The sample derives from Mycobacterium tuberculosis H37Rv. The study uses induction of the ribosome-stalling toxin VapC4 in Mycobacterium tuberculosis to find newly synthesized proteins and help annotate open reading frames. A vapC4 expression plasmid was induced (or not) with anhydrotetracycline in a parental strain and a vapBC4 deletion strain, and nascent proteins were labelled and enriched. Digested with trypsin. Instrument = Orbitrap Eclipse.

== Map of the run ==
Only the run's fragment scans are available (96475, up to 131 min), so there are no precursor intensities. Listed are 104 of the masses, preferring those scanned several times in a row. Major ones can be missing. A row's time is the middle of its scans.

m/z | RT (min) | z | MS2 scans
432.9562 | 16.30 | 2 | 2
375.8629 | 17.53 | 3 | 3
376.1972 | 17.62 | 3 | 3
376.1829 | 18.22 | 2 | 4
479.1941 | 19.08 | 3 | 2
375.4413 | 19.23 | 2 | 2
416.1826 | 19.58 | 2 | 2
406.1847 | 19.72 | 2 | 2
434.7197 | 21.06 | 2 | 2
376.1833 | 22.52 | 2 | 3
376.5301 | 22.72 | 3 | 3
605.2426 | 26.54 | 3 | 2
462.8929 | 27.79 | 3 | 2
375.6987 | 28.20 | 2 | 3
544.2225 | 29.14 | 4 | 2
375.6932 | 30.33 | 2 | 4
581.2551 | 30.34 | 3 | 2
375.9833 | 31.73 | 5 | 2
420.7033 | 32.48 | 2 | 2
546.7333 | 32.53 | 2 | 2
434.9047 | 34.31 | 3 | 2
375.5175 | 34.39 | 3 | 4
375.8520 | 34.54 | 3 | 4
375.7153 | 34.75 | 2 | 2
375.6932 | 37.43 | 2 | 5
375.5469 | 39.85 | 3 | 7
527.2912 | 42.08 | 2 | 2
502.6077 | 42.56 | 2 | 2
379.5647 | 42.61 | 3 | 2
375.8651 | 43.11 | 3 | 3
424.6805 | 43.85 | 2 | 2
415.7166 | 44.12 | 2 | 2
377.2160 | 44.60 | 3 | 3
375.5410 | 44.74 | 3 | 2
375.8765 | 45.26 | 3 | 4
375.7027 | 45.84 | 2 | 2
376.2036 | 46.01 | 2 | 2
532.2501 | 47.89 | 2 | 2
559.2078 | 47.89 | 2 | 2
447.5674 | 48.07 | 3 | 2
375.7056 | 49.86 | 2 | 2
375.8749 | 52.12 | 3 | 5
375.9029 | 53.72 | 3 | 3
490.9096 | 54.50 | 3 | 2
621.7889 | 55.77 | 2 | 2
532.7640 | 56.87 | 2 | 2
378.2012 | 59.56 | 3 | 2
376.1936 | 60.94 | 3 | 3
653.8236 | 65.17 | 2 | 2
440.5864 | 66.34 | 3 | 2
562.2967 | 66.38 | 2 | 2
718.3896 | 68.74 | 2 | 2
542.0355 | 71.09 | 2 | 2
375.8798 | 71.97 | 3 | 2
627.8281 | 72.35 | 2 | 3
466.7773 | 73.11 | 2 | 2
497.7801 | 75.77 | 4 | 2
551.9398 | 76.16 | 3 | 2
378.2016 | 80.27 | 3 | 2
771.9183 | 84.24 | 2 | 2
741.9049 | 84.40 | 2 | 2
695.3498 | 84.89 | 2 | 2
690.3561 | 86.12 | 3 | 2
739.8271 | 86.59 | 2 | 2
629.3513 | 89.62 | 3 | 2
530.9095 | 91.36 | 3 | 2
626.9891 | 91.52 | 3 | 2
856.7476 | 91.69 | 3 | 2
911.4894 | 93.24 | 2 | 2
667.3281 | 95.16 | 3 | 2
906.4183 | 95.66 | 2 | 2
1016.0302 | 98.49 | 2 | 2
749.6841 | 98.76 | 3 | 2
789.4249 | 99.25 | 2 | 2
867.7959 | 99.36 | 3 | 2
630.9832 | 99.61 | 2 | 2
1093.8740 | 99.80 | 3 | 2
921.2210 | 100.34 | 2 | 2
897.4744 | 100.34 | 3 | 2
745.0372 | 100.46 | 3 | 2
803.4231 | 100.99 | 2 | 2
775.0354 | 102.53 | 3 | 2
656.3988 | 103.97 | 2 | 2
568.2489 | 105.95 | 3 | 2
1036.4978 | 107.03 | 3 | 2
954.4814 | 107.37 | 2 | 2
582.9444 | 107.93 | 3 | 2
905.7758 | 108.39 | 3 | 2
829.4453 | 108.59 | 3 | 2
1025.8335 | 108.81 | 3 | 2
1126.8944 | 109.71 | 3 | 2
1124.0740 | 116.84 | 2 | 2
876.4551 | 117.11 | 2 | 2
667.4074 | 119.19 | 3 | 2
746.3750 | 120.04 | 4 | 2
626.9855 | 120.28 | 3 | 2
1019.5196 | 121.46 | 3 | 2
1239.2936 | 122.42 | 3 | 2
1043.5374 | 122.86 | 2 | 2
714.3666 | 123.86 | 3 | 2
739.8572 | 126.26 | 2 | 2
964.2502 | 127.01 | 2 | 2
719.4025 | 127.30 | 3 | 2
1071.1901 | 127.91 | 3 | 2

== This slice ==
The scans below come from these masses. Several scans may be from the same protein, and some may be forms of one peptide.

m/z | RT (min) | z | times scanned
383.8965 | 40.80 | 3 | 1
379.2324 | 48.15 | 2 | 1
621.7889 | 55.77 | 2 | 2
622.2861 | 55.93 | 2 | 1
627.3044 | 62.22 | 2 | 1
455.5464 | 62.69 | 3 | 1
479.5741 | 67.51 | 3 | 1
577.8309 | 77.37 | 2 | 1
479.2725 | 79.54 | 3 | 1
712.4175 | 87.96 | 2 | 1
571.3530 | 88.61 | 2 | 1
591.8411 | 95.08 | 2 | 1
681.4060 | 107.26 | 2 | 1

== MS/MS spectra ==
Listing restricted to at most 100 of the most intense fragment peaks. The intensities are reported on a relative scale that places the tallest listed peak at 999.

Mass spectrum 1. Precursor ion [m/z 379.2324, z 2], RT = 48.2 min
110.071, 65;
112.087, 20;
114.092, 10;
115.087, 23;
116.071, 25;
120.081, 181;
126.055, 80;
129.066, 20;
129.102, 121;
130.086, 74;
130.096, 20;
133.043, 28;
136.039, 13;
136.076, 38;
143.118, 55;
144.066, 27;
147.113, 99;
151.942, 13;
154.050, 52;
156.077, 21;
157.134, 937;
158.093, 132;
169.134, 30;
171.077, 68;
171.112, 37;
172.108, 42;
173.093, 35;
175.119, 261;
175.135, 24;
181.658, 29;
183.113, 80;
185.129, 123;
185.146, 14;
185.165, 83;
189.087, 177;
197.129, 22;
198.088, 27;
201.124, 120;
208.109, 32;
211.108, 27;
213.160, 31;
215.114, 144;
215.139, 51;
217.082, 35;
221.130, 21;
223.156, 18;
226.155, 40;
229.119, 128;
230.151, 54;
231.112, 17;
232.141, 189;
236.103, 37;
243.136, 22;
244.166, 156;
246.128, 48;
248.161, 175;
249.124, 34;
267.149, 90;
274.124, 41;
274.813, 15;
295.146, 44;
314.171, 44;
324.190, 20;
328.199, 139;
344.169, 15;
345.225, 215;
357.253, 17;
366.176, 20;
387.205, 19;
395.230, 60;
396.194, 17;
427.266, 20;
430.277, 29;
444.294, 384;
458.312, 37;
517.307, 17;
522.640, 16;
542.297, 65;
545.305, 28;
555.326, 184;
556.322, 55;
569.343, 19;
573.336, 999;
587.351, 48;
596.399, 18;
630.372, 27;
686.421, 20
Marked peaks: Imm-R-NH3 = 112.087, int. LG-CO = 143.118, a(2) = 157.134, y(1)-NH3 = 158.093, int. LG = 171.112, y(1) = 175.119, b(2) = 185.129, int. VL-CO = 185.165, int. EV-CO = 201.124, int. EV-H2O = 211.108, int. VL = 213.160, y(2)-NH3 = 215.114, int. LE-CO = 215.139, int. EV = 229.119, y(2) = 232.141, int. LE = 243.136, b(3) = 314.171, y(3)-NH3 = 328.199, y(3) = 345.225, b(4)-H2O = 395.230, y(4)-NH3 = 427.266, y(4) = 444.294, y(5)-H2O = 555.326, y(5) = 573.336, y(6) = 686.421
Putative peptide: ALEVLGR (prob. 65%) or AIEVIGR (prob. 30%)

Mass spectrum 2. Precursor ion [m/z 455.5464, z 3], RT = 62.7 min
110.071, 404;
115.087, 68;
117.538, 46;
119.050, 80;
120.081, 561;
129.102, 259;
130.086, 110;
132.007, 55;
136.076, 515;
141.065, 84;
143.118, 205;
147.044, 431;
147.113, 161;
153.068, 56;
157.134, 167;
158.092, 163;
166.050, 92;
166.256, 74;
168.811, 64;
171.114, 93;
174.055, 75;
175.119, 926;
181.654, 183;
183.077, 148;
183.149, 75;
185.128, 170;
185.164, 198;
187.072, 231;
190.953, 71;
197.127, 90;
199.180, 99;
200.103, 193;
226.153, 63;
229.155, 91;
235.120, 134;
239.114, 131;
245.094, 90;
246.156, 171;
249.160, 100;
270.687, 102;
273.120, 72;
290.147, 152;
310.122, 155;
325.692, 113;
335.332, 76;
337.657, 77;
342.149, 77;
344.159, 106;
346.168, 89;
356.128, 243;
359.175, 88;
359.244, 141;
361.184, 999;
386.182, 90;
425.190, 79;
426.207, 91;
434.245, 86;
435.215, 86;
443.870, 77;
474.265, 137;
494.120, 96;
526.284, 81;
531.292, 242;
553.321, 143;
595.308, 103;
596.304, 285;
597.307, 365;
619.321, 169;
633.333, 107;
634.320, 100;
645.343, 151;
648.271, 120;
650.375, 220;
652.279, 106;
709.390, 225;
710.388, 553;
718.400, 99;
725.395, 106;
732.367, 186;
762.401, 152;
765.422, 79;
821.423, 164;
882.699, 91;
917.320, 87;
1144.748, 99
Marked peaks: Imm-H = 110.071, Imm-F = 120.081, y(1)-NH3 = 158.092, y(1) = 175.119, y(2)-NH3 = 273.120, y(2) = 290.147, y(3)-NH3 = 344.159, y(7)++ = 359.175, y(3) = 361.184, b(3) = 386.182, y(4) = 474.265, y(5) = 531.292, b(5) = 648.271
Putative peptide: FTHFDADGLADR (prob. 99%)

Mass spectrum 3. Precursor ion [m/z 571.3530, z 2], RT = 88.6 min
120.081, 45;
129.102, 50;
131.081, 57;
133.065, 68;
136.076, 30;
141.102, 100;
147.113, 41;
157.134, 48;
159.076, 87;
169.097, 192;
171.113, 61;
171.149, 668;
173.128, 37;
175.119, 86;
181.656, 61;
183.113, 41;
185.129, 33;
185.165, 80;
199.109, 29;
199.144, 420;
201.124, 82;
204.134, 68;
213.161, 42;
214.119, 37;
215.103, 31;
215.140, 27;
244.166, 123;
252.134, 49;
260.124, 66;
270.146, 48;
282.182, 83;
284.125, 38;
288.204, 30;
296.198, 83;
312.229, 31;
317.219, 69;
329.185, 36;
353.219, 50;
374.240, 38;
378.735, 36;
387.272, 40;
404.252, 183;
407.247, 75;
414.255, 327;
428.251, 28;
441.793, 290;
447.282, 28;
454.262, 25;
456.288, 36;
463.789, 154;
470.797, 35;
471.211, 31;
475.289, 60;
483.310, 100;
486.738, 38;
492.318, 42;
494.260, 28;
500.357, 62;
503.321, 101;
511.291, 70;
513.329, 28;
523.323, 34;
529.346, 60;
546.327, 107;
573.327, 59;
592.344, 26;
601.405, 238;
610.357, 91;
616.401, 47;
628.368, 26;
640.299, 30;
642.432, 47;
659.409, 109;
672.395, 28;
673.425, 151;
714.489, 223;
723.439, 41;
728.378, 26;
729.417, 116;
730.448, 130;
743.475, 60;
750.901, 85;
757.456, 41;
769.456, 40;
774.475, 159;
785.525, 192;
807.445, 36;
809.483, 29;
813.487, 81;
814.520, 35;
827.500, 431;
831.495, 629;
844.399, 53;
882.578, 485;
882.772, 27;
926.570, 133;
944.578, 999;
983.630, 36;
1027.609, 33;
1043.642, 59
Marked peaks: a(2) = 131.081, b(2) = 159.076, y(1) = 175.119, b(3) = 260.124, y(2) = 288.204, y(3) = 387.272, y(8)++ = 441.793, y(9)-H2O++ = 483.310, y(9)++ = 492.318, y(4) = 500.357, y(5) = 601.405, y(6) = 714.489, y(7) = 785.525, y(8) = 882.578, y(9) = 983.630
Putative peptide: SATPAITIVLR (prob. 99%)
Probable second peptide in the scan: VVLGTGLVSLGK, charge 2, m/z 571.86; its peaks: y(1) = 147.113, b(2) = 199.144, y(2) = 204.134, b(3) = 312.229, y(3) = 317.219, y(4) = 404.252, y(5) = 503.321, y(6) = 616.401, y(7) = 673.425, y(8) = 774.475, y(9) = 831.495, y(10) = 944.578, y(11) = 1043.642

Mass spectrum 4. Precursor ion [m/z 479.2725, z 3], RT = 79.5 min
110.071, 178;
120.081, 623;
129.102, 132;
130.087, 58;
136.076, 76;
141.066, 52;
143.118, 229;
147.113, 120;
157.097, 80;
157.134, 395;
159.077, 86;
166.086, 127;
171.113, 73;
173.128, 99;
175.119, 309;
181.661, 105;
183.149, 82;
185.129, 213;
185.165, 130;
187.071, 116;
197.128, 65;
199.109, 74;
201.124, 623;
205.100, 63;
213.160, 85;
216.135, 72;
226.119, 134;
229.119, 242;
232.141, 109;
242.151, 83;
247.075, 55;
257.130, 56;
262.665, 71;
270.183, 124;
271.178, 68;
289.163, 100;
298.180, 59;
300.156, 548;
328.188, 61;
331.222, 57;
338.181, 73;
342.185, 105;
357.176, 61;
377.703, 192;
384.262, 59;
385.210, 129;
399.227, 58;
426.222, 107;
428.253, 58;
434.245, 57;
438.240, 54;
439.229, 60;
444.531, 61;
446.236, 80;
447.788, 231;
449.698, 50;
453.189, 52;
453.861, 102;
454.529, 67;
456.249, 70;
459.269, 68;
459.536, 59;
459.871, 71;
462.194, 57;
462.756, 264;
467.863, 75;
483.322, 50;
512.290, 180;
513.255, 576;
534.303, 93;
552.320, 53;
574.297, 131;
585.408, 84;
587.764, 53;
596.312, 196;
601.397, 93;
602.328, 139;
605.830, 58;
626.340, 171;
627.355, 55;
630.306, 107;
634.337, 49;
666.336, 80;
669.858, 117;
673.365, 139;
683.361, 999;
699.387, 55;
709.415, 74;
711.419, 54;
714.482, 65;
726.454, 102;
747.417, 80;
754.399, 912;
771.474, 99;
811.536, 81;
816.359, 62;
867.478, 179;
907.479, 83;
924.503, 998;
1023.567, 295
Marked peaks: Imm-H = 110.071, int. VG-CO = 129.102, int. GL-CO = 143.118, int. VG = 157.097, a(2) = 157.134, int. AD-CO = 159.077, int. GL = 171.113, int. IS-CO = 173.128, y(1) = 175.119, b(2) = 185.129, int. IV-CO = 185.165, int. AD = 187.071, int. IS = 201.124, y(3)-NH3++ = 205.100, int. IV = 213.160, int. DI = 229.119, int. GLA = 242.151, y(4)++ = 257.130, int. IVG = 270.183, y(2) = 289.163, b(3) = 300.156, int. DIV = 328.188, int. ISH = 338.181, y(6)++ = 342.185, y(7)++ = 377.703, int. DIVG = 385.210, int. ADIV = 399.227, y(3) = 426.222, y(8)++ = 434.245, y(9)++ = 462.756, y(10)++ = 512.290, y(4) = 513.255, y(5) = 626.340, y(6)-NH3 = 666.336, y(6) = 683.361, y(7) = 754.399, y(8) = 867.478, y(9)-NH3 = 907.479, y(9) = 924.503, y(10) = 1023.567
Putative peptide: IADIVGLAGISHNR (prob. 99%)

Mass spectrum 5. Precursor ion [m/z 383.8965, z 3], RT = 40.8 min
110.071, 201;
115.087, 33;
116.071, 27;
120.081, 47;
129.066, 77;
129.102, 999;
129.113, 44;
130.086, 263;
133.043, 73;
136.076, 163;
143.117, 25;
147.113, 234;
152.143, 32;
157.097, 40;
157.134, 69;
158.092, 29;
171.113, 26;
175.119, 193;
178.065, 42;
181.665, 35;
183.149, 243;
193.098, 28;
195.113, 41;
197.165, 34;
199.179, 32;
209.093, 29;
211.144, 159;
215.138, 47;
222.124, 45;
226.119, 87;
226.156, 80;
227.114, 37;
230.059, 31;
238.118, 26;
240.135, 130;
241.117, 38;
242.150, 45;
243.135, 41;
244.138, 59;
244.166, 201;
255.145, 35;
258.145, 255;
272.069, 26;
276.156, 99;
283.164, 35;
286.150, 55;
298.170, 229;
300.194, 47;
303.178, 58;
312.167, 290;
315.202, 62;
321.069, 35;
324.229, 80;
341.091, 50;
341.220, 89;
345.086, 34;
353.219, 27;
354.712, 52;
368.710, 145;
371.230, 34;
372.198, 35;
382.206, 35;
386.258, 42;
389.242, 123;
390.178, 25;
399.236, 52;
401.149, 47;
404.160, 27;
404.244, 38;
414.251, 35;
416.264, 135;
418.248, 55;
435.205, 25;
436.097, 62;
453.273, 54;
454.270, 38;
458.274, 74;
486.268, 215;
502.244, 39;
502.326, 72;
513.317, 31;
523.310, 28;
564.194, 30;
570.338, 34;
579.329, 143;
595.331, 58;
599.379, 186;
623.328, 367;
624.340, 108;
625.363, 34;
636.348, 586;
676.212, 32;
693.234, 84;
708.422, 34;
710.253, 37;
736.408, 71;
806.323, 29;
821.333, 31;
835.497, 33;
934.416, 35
Marked peaks: Imm-H = 110.071, y(1)-H2O = 129.102, Imm-R = 129.113, y(1)-NH3 = 130.086, y(1) = 147.113, y(2)-H2O = 226.156, b(2)-NH3 = 227.114, b(2) = 244.138, y(2) = 244.166, b(5)++ = 312.167, y(3) = 315.202, b(6)++ = 368.710, int. RLE = 399.236, b(7)++ = 418.248, a(4) = 458.274, b(4) = 486.268, y(9)-NH3++ = 523.310, a(5) = 595.331, b(5) = 623.328, a(6) = 708.422, b(6) = 736.408
Putative peptide: SRLEHLVAPK (prob. 99%)
Probable second peptide in the scan: LKEC[Carbamidomethyl]C[Carbamidomethyl]DKPLLEK, charge 4, m/z 383.95; its peaks: y(2) = 276.156, b(3) = 371.230, y(3) = 389.242, y(4) = 502.326, y(5) = 599.379, b(6) = 806.323, b(7) = 934.416

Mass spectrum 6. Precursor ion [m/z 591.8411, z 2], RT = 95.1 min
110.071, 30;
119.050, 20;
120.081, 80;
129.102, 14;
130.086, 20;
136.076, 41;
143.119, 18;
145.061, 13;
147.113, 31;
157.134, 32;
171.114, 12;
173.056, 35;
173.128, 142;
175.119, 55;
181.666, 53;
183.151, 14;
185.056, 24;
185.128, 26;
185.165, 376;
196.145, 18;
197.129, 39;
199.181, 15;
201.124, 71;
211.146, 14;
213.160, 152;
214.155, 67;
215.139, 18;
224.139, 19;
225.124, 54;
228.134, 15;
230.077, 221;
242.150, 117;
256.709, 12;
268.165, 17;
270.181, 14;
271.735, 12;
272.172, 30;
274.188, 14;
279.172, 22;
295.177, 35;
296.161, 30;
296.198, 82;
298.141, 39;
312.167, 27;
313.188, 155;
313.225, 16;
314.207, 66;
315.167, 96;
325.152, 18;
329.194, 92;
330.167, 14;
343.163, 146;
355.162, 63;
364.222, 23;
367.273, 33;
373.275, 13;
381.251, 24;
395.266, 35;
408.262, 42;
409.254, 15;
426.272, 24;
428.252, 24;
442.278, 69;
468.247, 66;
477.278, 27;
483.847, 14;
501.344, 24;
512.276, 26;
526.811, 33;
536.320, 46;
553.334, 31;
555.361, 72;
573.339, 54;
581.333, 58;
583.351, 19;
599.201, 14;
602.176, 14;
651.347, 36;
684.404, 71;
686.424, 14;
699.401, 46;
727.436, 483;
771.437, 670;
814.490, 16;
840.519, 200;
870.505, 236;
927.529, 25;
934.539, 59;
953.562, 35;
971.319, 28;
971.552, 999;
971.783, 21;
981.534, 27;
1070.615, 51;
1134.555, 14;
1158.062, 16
Marked peaks: y(1)-H2O = 129.102, y(1)-NH3 = 130.086, a(2) = 145.061, y(1) = 147.113, b(2) = 173.056, b(3) = 230.077, a(4) = 315.167, b(4)-H2O = 325.152, b(4) = 343.163, y(6)++ = 364.222, y(4) = 501.344, y(6) = 727.436, y(7) = 840.519
Putative peptide: DGGLLPEQLLK (prob. 99%)
Probable second peptide in the scan: LVTVSELLGPR, charge 2, m/z 592.36; its peaks: y(1) = 175.119, b(2) = 213.160, y(2) = 272.172, b(3) = 314.207, y(3) = 329.194, y(4) = 442.278, y(5) = 555.361, y(6) = 684.404, y(7) = 771.437, y(8) = 870.505, y(9) = 971.552

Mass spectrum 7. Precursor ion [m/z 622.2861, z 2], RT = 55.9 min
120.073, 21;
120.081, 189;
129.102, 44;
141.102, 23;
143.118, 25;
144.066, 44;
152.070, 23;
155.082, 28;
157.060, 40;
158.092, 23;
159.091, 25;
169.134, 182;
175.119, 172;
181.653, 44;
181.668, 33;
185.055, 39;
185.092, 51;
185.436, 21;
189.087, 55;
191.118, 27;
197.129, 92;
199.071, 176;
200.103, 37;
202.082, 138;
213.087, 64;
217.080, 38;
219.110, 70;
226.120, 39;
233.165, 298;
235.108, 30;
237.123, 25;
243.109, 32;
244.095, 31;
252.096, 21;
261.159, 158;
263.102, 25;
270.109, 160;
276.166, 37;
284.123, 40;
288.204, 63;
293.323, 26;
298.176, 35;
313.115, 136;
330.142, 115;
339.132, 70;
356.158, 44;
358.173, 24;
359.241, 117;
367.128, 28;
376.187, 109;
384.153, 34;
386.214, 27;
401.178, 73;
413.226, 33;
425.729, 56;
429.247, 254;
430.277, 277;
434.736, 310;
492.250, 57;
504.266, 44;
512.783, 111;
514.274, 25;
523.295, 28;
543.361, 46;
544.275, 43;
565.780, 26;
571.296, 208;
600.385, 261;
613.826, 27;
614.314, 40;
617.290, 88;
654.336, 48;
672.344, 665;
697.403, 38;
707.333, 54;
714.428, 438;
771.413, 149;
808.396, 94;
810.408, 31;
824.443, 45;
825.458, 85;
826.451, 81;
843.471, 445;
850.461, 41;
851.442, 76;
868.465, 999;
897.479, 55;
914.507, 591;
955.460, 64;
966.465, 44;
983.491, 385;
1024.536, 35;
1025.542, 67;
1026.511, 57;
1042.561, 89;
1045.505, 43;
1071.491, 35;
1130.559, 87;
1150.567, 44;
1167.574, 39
Marked peaks: Imm-F = 120.081, y(1)-H2O = 129.102, a(2) = 189.087, b(2)-H2O = 199.071, b(2) = 217.080, y(2) = 261.159, b(3)-H2O = 270.109, y(4) = 429.247, y(5) = 544.275, y(6) = 707.333, y(7) = 808.396, y(8) = 955.460
Putative peptide: DTAFTYDPANK at M+1 (prob. 85%)

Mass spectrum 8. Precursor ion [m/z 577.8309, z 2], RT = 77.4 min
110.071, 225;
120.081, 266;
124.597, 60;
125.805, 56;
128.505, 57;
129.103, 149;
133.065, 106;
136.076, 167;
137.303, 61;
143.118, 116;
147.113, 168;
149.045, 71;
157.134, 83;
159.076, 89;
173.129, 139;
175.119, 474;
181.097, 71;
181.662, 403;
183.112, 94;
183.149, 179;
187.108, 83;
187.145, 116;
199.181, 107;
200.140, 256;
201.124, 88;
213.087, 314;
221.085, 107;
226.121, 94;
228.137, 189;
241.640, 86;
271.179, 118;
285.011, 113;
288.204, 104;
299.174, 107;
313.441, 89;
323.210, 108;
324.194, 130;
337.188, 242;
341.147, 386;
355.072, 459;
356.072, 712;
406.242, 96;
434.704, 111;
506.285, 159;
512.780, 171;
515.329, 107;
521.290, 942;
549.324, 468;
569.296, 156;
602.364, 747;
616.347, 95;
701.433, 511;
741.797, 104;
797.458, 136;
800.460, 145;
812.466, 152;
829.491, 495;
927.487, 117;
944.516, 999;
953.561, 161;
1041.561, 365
Marked peaks: y(1) = 175.119, a(2) = 183.149, int. VS = 187.108, int. QV-CO = 200.140, int. PD = 213.087, int. QV = 228.137, y(2)-NH3 = 271.179, y(2) = 288.204, int. PDQ = 341.147, y(7)-H2O++ = 406.242, y(9)-NH3++ = 512.780, y(4) = 515.329, y(9)++ = 521.290, y(5) = 602.364, y(6) = 701.433, y(7)-NH3 = 812.466, y(7) = 829.491, y(8)-NH3 = 927.487, y(8) = 944.516, y(9) = 1041.561
Putative peptide: LPDQVSNLIR (prob. 99%)

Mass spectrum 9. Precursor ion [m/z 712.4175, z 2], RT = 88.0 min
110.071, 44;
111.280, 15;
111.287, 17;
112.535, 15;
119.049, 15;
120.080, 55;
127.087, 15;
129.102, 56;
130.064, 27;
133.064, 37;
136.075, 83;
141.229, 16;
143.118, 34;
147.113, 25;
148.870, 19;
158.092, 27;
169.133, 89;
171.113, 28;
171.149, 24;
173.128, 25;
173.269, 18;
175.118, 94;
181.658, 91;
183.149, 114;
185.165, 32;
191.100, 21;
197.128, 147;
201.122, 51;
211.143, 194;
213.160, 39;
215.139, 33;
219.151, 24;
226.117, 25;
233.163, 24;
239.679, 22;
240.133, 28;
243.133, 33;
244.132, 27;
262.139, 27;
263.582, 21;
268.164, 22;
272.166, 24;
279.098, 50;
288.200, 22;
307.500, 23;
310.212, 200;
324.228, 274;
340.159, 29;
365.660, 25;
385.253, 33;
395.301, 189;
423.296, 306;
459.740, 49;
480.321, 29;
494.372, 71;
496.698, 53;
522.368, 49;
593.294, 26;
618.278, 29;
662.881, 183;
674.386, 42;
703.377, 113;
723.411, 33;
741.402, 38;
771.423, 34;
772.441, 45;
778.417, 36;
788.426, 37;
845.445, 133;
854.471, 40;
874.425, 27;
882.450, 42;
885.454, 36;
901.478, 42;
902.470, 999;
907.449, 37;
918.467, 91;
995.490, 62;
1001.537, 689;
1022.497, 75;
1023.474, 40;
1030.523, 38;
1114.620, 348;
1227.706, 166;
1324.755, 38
Marked peaks: y(1)-NH3 = 158.092, a(2) = 169.133, y(1) = 175.118, int. PL-CO = 183.149, int. LV-CO = 185.165, b(2) = 197.128, int. PL = 211.143, int. LV = 213.160, y(2) = 288.200, b(3) = 310.212, int. PLL = 324.228, a(4) = 395.301, b(4) = 423.296, int. PLLVG = 480.321, a(5) = 494.372, b(5) = 522.368, y(13)++ = 662.881, y(6) = 674.386, y(7) = 788.426, y(8) = 845.445, y(9) = 902.470, y(10) = 1001.537, y(11) = 1114.620, y(12) = 1227.706, y(13) = 1324.755
Putative peptide: VPLLVGGNGTEVLR (prob. 99%)

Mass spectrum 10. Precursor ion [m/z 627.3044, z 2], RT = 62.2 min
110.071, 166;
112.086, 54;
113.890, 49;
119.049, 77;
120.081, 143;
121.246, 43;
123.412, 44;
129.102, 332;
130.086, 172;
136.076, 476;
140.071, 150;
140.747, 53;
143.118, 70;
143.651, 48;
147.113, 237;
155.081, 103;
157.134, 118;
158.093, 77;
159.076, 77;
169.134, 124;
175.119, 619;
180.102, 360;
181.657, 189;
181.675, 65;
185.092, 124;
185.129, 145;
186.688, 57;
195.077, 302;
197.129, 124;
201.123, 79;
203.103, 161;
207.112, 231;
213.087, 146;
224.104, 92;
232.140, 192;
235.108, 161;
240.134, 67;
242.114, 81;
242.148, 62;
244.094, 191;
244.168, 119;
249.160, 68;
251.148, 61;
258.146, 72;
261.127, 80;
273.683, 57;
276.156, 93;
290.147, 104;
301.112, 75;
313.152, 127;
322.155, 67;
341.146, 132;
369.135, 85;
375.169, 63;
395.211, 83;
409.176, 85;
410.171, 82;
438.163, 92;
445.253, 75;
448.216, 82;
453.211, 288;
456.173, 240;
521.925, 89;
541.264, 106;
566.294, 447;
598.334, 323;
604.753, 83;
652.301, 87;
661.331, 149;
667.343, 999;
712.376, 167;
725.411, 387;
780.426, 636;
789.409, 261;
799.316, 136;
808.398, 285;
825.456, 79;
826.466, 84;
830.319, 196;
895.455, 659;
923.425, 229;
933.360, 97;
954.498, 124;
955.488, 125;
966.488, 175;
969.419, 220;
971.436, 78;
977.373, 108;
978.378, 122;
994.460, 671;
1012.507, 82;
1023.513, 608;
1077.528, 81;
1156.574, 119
Marked peaks: Imm-R-NH3 = 112.086, Imm-Y = 136.076, y(1)-NH3 = 158.093, y(1) = 175.119, a(2) = 203.103, b(2)-H2O = 213.087, int. GAD = 244.094, y(2) = 290.147, b(4)-H2O = 341.146, y(3) = 453.211, b(5)-H2O = 456.173, y(4) = 566.294, y(5) = 667.343, y(6) = 780.426, y(7) = 895.455, y(8) = 966.488, y(9) = 1023.513
Putative peptide: ETGADLTLYDR (prob. 99%)
Probable second peptide in the scan: IM[Oxidation]ADFNVTDGR, charge 2, m/z 627.79; its peaks: y(2) = 232.140, b(2) = 261.127, y(4) = 448.216, y(6) = 661.331, y(7) = 808.398, y(8) = 923.425, y(9) = 994.460

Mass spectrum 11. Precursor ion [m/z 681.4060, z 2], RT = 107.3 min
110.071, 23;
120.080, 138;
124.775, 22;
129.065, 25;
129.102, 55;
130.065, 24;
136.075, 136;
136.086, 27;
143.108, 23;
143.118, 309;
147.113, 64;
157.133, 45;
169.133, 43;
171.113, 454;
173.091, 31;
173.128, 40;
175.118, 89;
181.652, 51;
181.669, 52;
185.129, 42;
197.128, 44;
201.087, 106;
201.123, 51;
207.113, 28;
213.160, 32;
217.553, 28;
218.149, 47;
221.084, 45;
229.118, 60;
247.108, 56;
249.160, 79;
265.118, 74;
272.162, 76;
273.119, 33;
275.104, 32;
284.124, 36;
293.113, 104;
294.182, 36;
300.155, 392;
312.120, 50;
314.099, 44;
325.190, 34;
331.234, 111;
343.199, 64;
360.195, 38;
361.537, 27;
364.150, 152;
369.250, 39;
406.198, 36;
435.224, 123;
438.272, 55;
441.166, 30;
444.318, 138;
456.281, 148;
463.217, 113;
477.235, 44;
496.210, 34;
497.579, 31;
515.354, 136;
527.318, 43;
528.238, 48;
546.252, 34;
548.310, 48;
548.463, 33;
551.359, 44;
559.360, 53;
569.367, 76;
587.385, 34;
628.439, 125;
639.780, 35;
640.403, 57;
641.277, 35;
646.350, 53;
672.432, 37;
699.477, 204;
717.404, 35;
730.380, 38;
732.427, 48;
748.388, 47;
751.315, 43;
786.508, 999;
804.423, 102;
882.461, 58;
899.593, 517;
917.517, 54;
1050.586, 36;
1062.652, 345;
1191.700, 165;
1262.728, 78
Marked peaks: y(1)-H2O = 129.102, Imm-Y = 136.075, a(2) = 143.118, y(1) = 147.113, int. AL-CO = 157.133, b(2) = 171.113, int. AE-CO = 173.091, int. AL = 185.129, int. AE = 201.087, y(2)-NH3 = 201.123, y(2) = 218.149, int. EY-CO = 265.118, a(3) = 272.162, int. EY-H2O = 275.104, int. EY = 293.113, b(3) = 300.155, y(3) = 331.234, int. SALA = 343.199, int. AEY = 364.150, int. ALAL = 369.250, int. EYI = 406.198, a(4) = 435.224, y(4) = 444.318, b(4) = 463.217, int. AEYI = 477.235, y(5) = 515.354, y(6) = 628.439, y(7) = 699.477, y(8) = 786.508, y(9) = 899.593, y(10) = 1062.652, y(11) = 1191.700, y(12) = 1262.728
Putative peptide: VAEYISALALLAK (prob. 99%)

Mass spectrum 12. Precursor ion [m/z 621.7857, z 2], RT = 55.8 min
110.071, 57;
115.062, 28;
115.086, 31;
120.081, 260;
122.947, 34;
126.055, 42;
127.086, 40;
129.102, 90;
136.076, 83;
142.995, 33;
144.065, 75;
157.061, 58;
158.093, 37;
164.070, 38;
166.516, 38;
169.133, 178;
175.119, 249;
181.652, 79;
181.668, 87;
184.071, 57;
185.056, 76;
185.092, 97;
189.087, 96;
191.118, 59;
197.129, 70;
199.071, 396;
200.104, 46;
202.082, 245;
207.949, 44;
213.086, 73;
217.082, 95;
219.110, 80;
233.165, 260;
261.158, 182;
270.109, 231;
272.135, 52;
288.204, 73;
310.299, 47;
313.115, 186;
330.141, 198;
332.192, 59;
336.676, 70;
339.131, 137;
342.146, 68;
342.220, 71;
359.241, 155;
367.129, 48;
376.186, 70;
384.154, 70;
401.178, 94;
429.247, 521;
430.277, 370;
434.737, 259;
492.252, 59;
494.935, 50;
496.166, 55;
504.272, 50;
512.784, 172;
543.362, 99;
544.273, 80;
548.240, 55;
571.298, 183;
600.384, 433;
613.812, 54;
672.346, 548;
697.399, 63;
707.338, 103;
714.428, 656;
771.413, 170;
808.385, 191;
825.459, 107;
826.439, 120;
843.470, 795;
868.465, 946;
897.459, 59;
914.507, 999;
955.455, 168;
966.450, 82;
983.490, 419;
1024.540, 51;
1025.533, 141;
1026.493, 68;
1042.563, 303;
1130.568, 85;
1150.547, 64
Marked peaks: Imm-F = 120.081, y(1)-H2O = 129.102, Imm-Y = 136.076, a(2) = 189.087, b(2)-H2O = 199.071, b(2) = 217.082, y(2) = 261.158, b(3)-H2O = 270.109, y(3) = 332.192, y(4) = 429.247, y(5) = 544.273, y(6) = 707.338, y(7) = 808.385, y(8) = 955.455, y(9) = 1026.493
Putative peptide: DTAFTYDPANK (prob. 99%)
Probable second peptide in the scan: SNQAENGIAALR, charge 2, m/z 622.32; its peaks: y(1) = 175.119, b(2) = 202.082, y(2) = 288.204, b(3) = 330.141, y(3) = 359.241, b(4) = 401.178, y(4) = 430.277, y(5) = 543.362, y(6) = 600.384, y(7) = 714.428, y(8) = 843.470, y(9) = 914.507, y(10) = 1042.563

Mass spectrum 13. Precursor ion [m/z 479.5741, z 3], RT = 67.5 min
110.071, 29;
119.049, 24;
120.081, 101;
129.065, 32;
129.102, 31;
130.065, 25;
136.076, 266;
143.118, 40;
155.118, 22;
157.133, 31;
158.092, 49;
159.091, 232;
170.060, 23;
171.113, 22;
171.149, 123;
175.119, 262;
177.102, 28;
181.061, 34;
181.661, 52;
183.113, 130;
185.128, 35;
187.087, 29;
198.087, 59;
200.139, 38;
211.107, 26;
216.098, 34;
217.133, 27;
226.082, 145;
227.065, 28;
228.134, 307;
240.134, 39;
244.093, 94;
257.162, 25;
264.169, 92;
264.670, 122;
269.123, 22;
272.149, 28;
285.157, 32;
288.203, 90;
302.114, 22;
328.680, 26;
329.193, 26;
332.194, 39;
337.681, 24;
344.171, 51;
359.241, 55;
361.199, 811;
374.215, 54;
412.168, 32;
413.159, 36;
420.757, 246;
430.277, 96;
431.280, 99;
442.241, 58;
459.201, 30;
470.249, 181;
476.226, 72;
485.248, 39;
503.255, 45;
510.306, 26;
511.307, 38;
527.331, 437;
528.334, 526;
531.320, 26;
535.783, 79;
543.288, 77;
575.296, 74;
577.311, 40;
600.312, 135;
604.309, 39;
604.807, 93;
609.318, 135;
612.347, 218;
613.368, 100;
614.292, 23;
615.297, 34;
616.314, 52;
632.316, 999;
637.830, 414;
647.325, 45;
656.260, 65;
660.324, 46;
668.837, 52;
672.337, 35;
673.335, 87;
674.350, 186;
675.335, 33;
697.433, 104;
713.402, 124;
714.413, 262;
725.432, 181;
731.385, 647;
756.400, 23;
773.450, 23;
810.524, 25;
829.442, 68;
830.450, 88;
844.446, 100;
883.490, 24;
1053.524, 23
Marked peaks: b(2) = 129.065, y(1)-NH3 = 158.092, Imm-W = 159.091, y(1) = 175.119, y(3) = 329.193, y(4)-NH3 = 459.201, b(5)-H2O = 470.249, y(4) = 476.226
Putative peptide: AGIVM[Oxidation]SWTVM[Oxidation]GPR (prob. 25%)
Probable second peptide in the scan: RGEVIGLLGPNGAGK, charge 3, m/z 479.94; its peaks: y(4) = 332.194, b(4) = 442.241, y(6) = 543.288, y(7) = 600.312, b(6) = 612.347, b(7) = 725.432

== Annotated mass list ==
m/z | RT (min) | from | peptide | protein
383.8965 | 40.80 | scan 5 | SRLEHLVAPK | csm6
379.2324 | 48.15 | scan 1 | ALEVLGR (I or L uncertain) | csm6 (or a close relative)
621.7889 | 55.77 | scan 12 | DTAFTYDPANK | csm6
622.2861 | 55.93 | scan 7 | DTAFTYDPANK at M+1 | csm6
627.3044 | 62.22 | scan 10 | ETGADLTLYDR | csm6
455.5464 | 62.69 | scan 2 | FTHFDADGLADR | Possible oxidoreductase (I6YEN3)
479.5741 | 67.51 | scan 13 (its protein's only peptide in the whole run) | AGIVM[Oxidation]SWTVM[Oxidation]GPR (only a guess) | Uncharacterized protein (A0A655ABB8), if the peptide is right (rests on one peptide)
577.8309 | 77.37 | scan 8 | LPDQVSNLIR | csm6
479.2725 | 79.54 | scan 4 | IADIVGLAGISHNR | Possible oxidoreductase (I6YEN3)
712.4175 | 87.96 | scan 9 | VPLLVGGNGTEVLR | Possible oxidoreductase (I6YEN3)
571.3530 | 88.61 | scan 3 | SATPAITIVLR | csm6
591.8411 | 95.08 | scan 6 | DGGLLPEQLLK | csm6
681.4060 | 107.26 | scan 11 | VAEYISALALLAK | csm6

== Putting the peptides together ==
- Scans 1, 3, 5, 6, 7, 8, 10, 11 and 12: 8 peptides of CRISPR system endoribonuclease Csm6 (csm6, P71635). These scans cover residues 208-217, 223-232, 236-259, 269-279, 345-351, 375-385 and 390-400 of its 415 residues. 1 of the peptides could also come from a close relative.
- Scans 2, 4 and 9: 3 peptides of Possible oxidoreductase (Rv2893, I6YEN3). These scans cover residues 171-184, 189-202 and 209-220 of its 325 residues.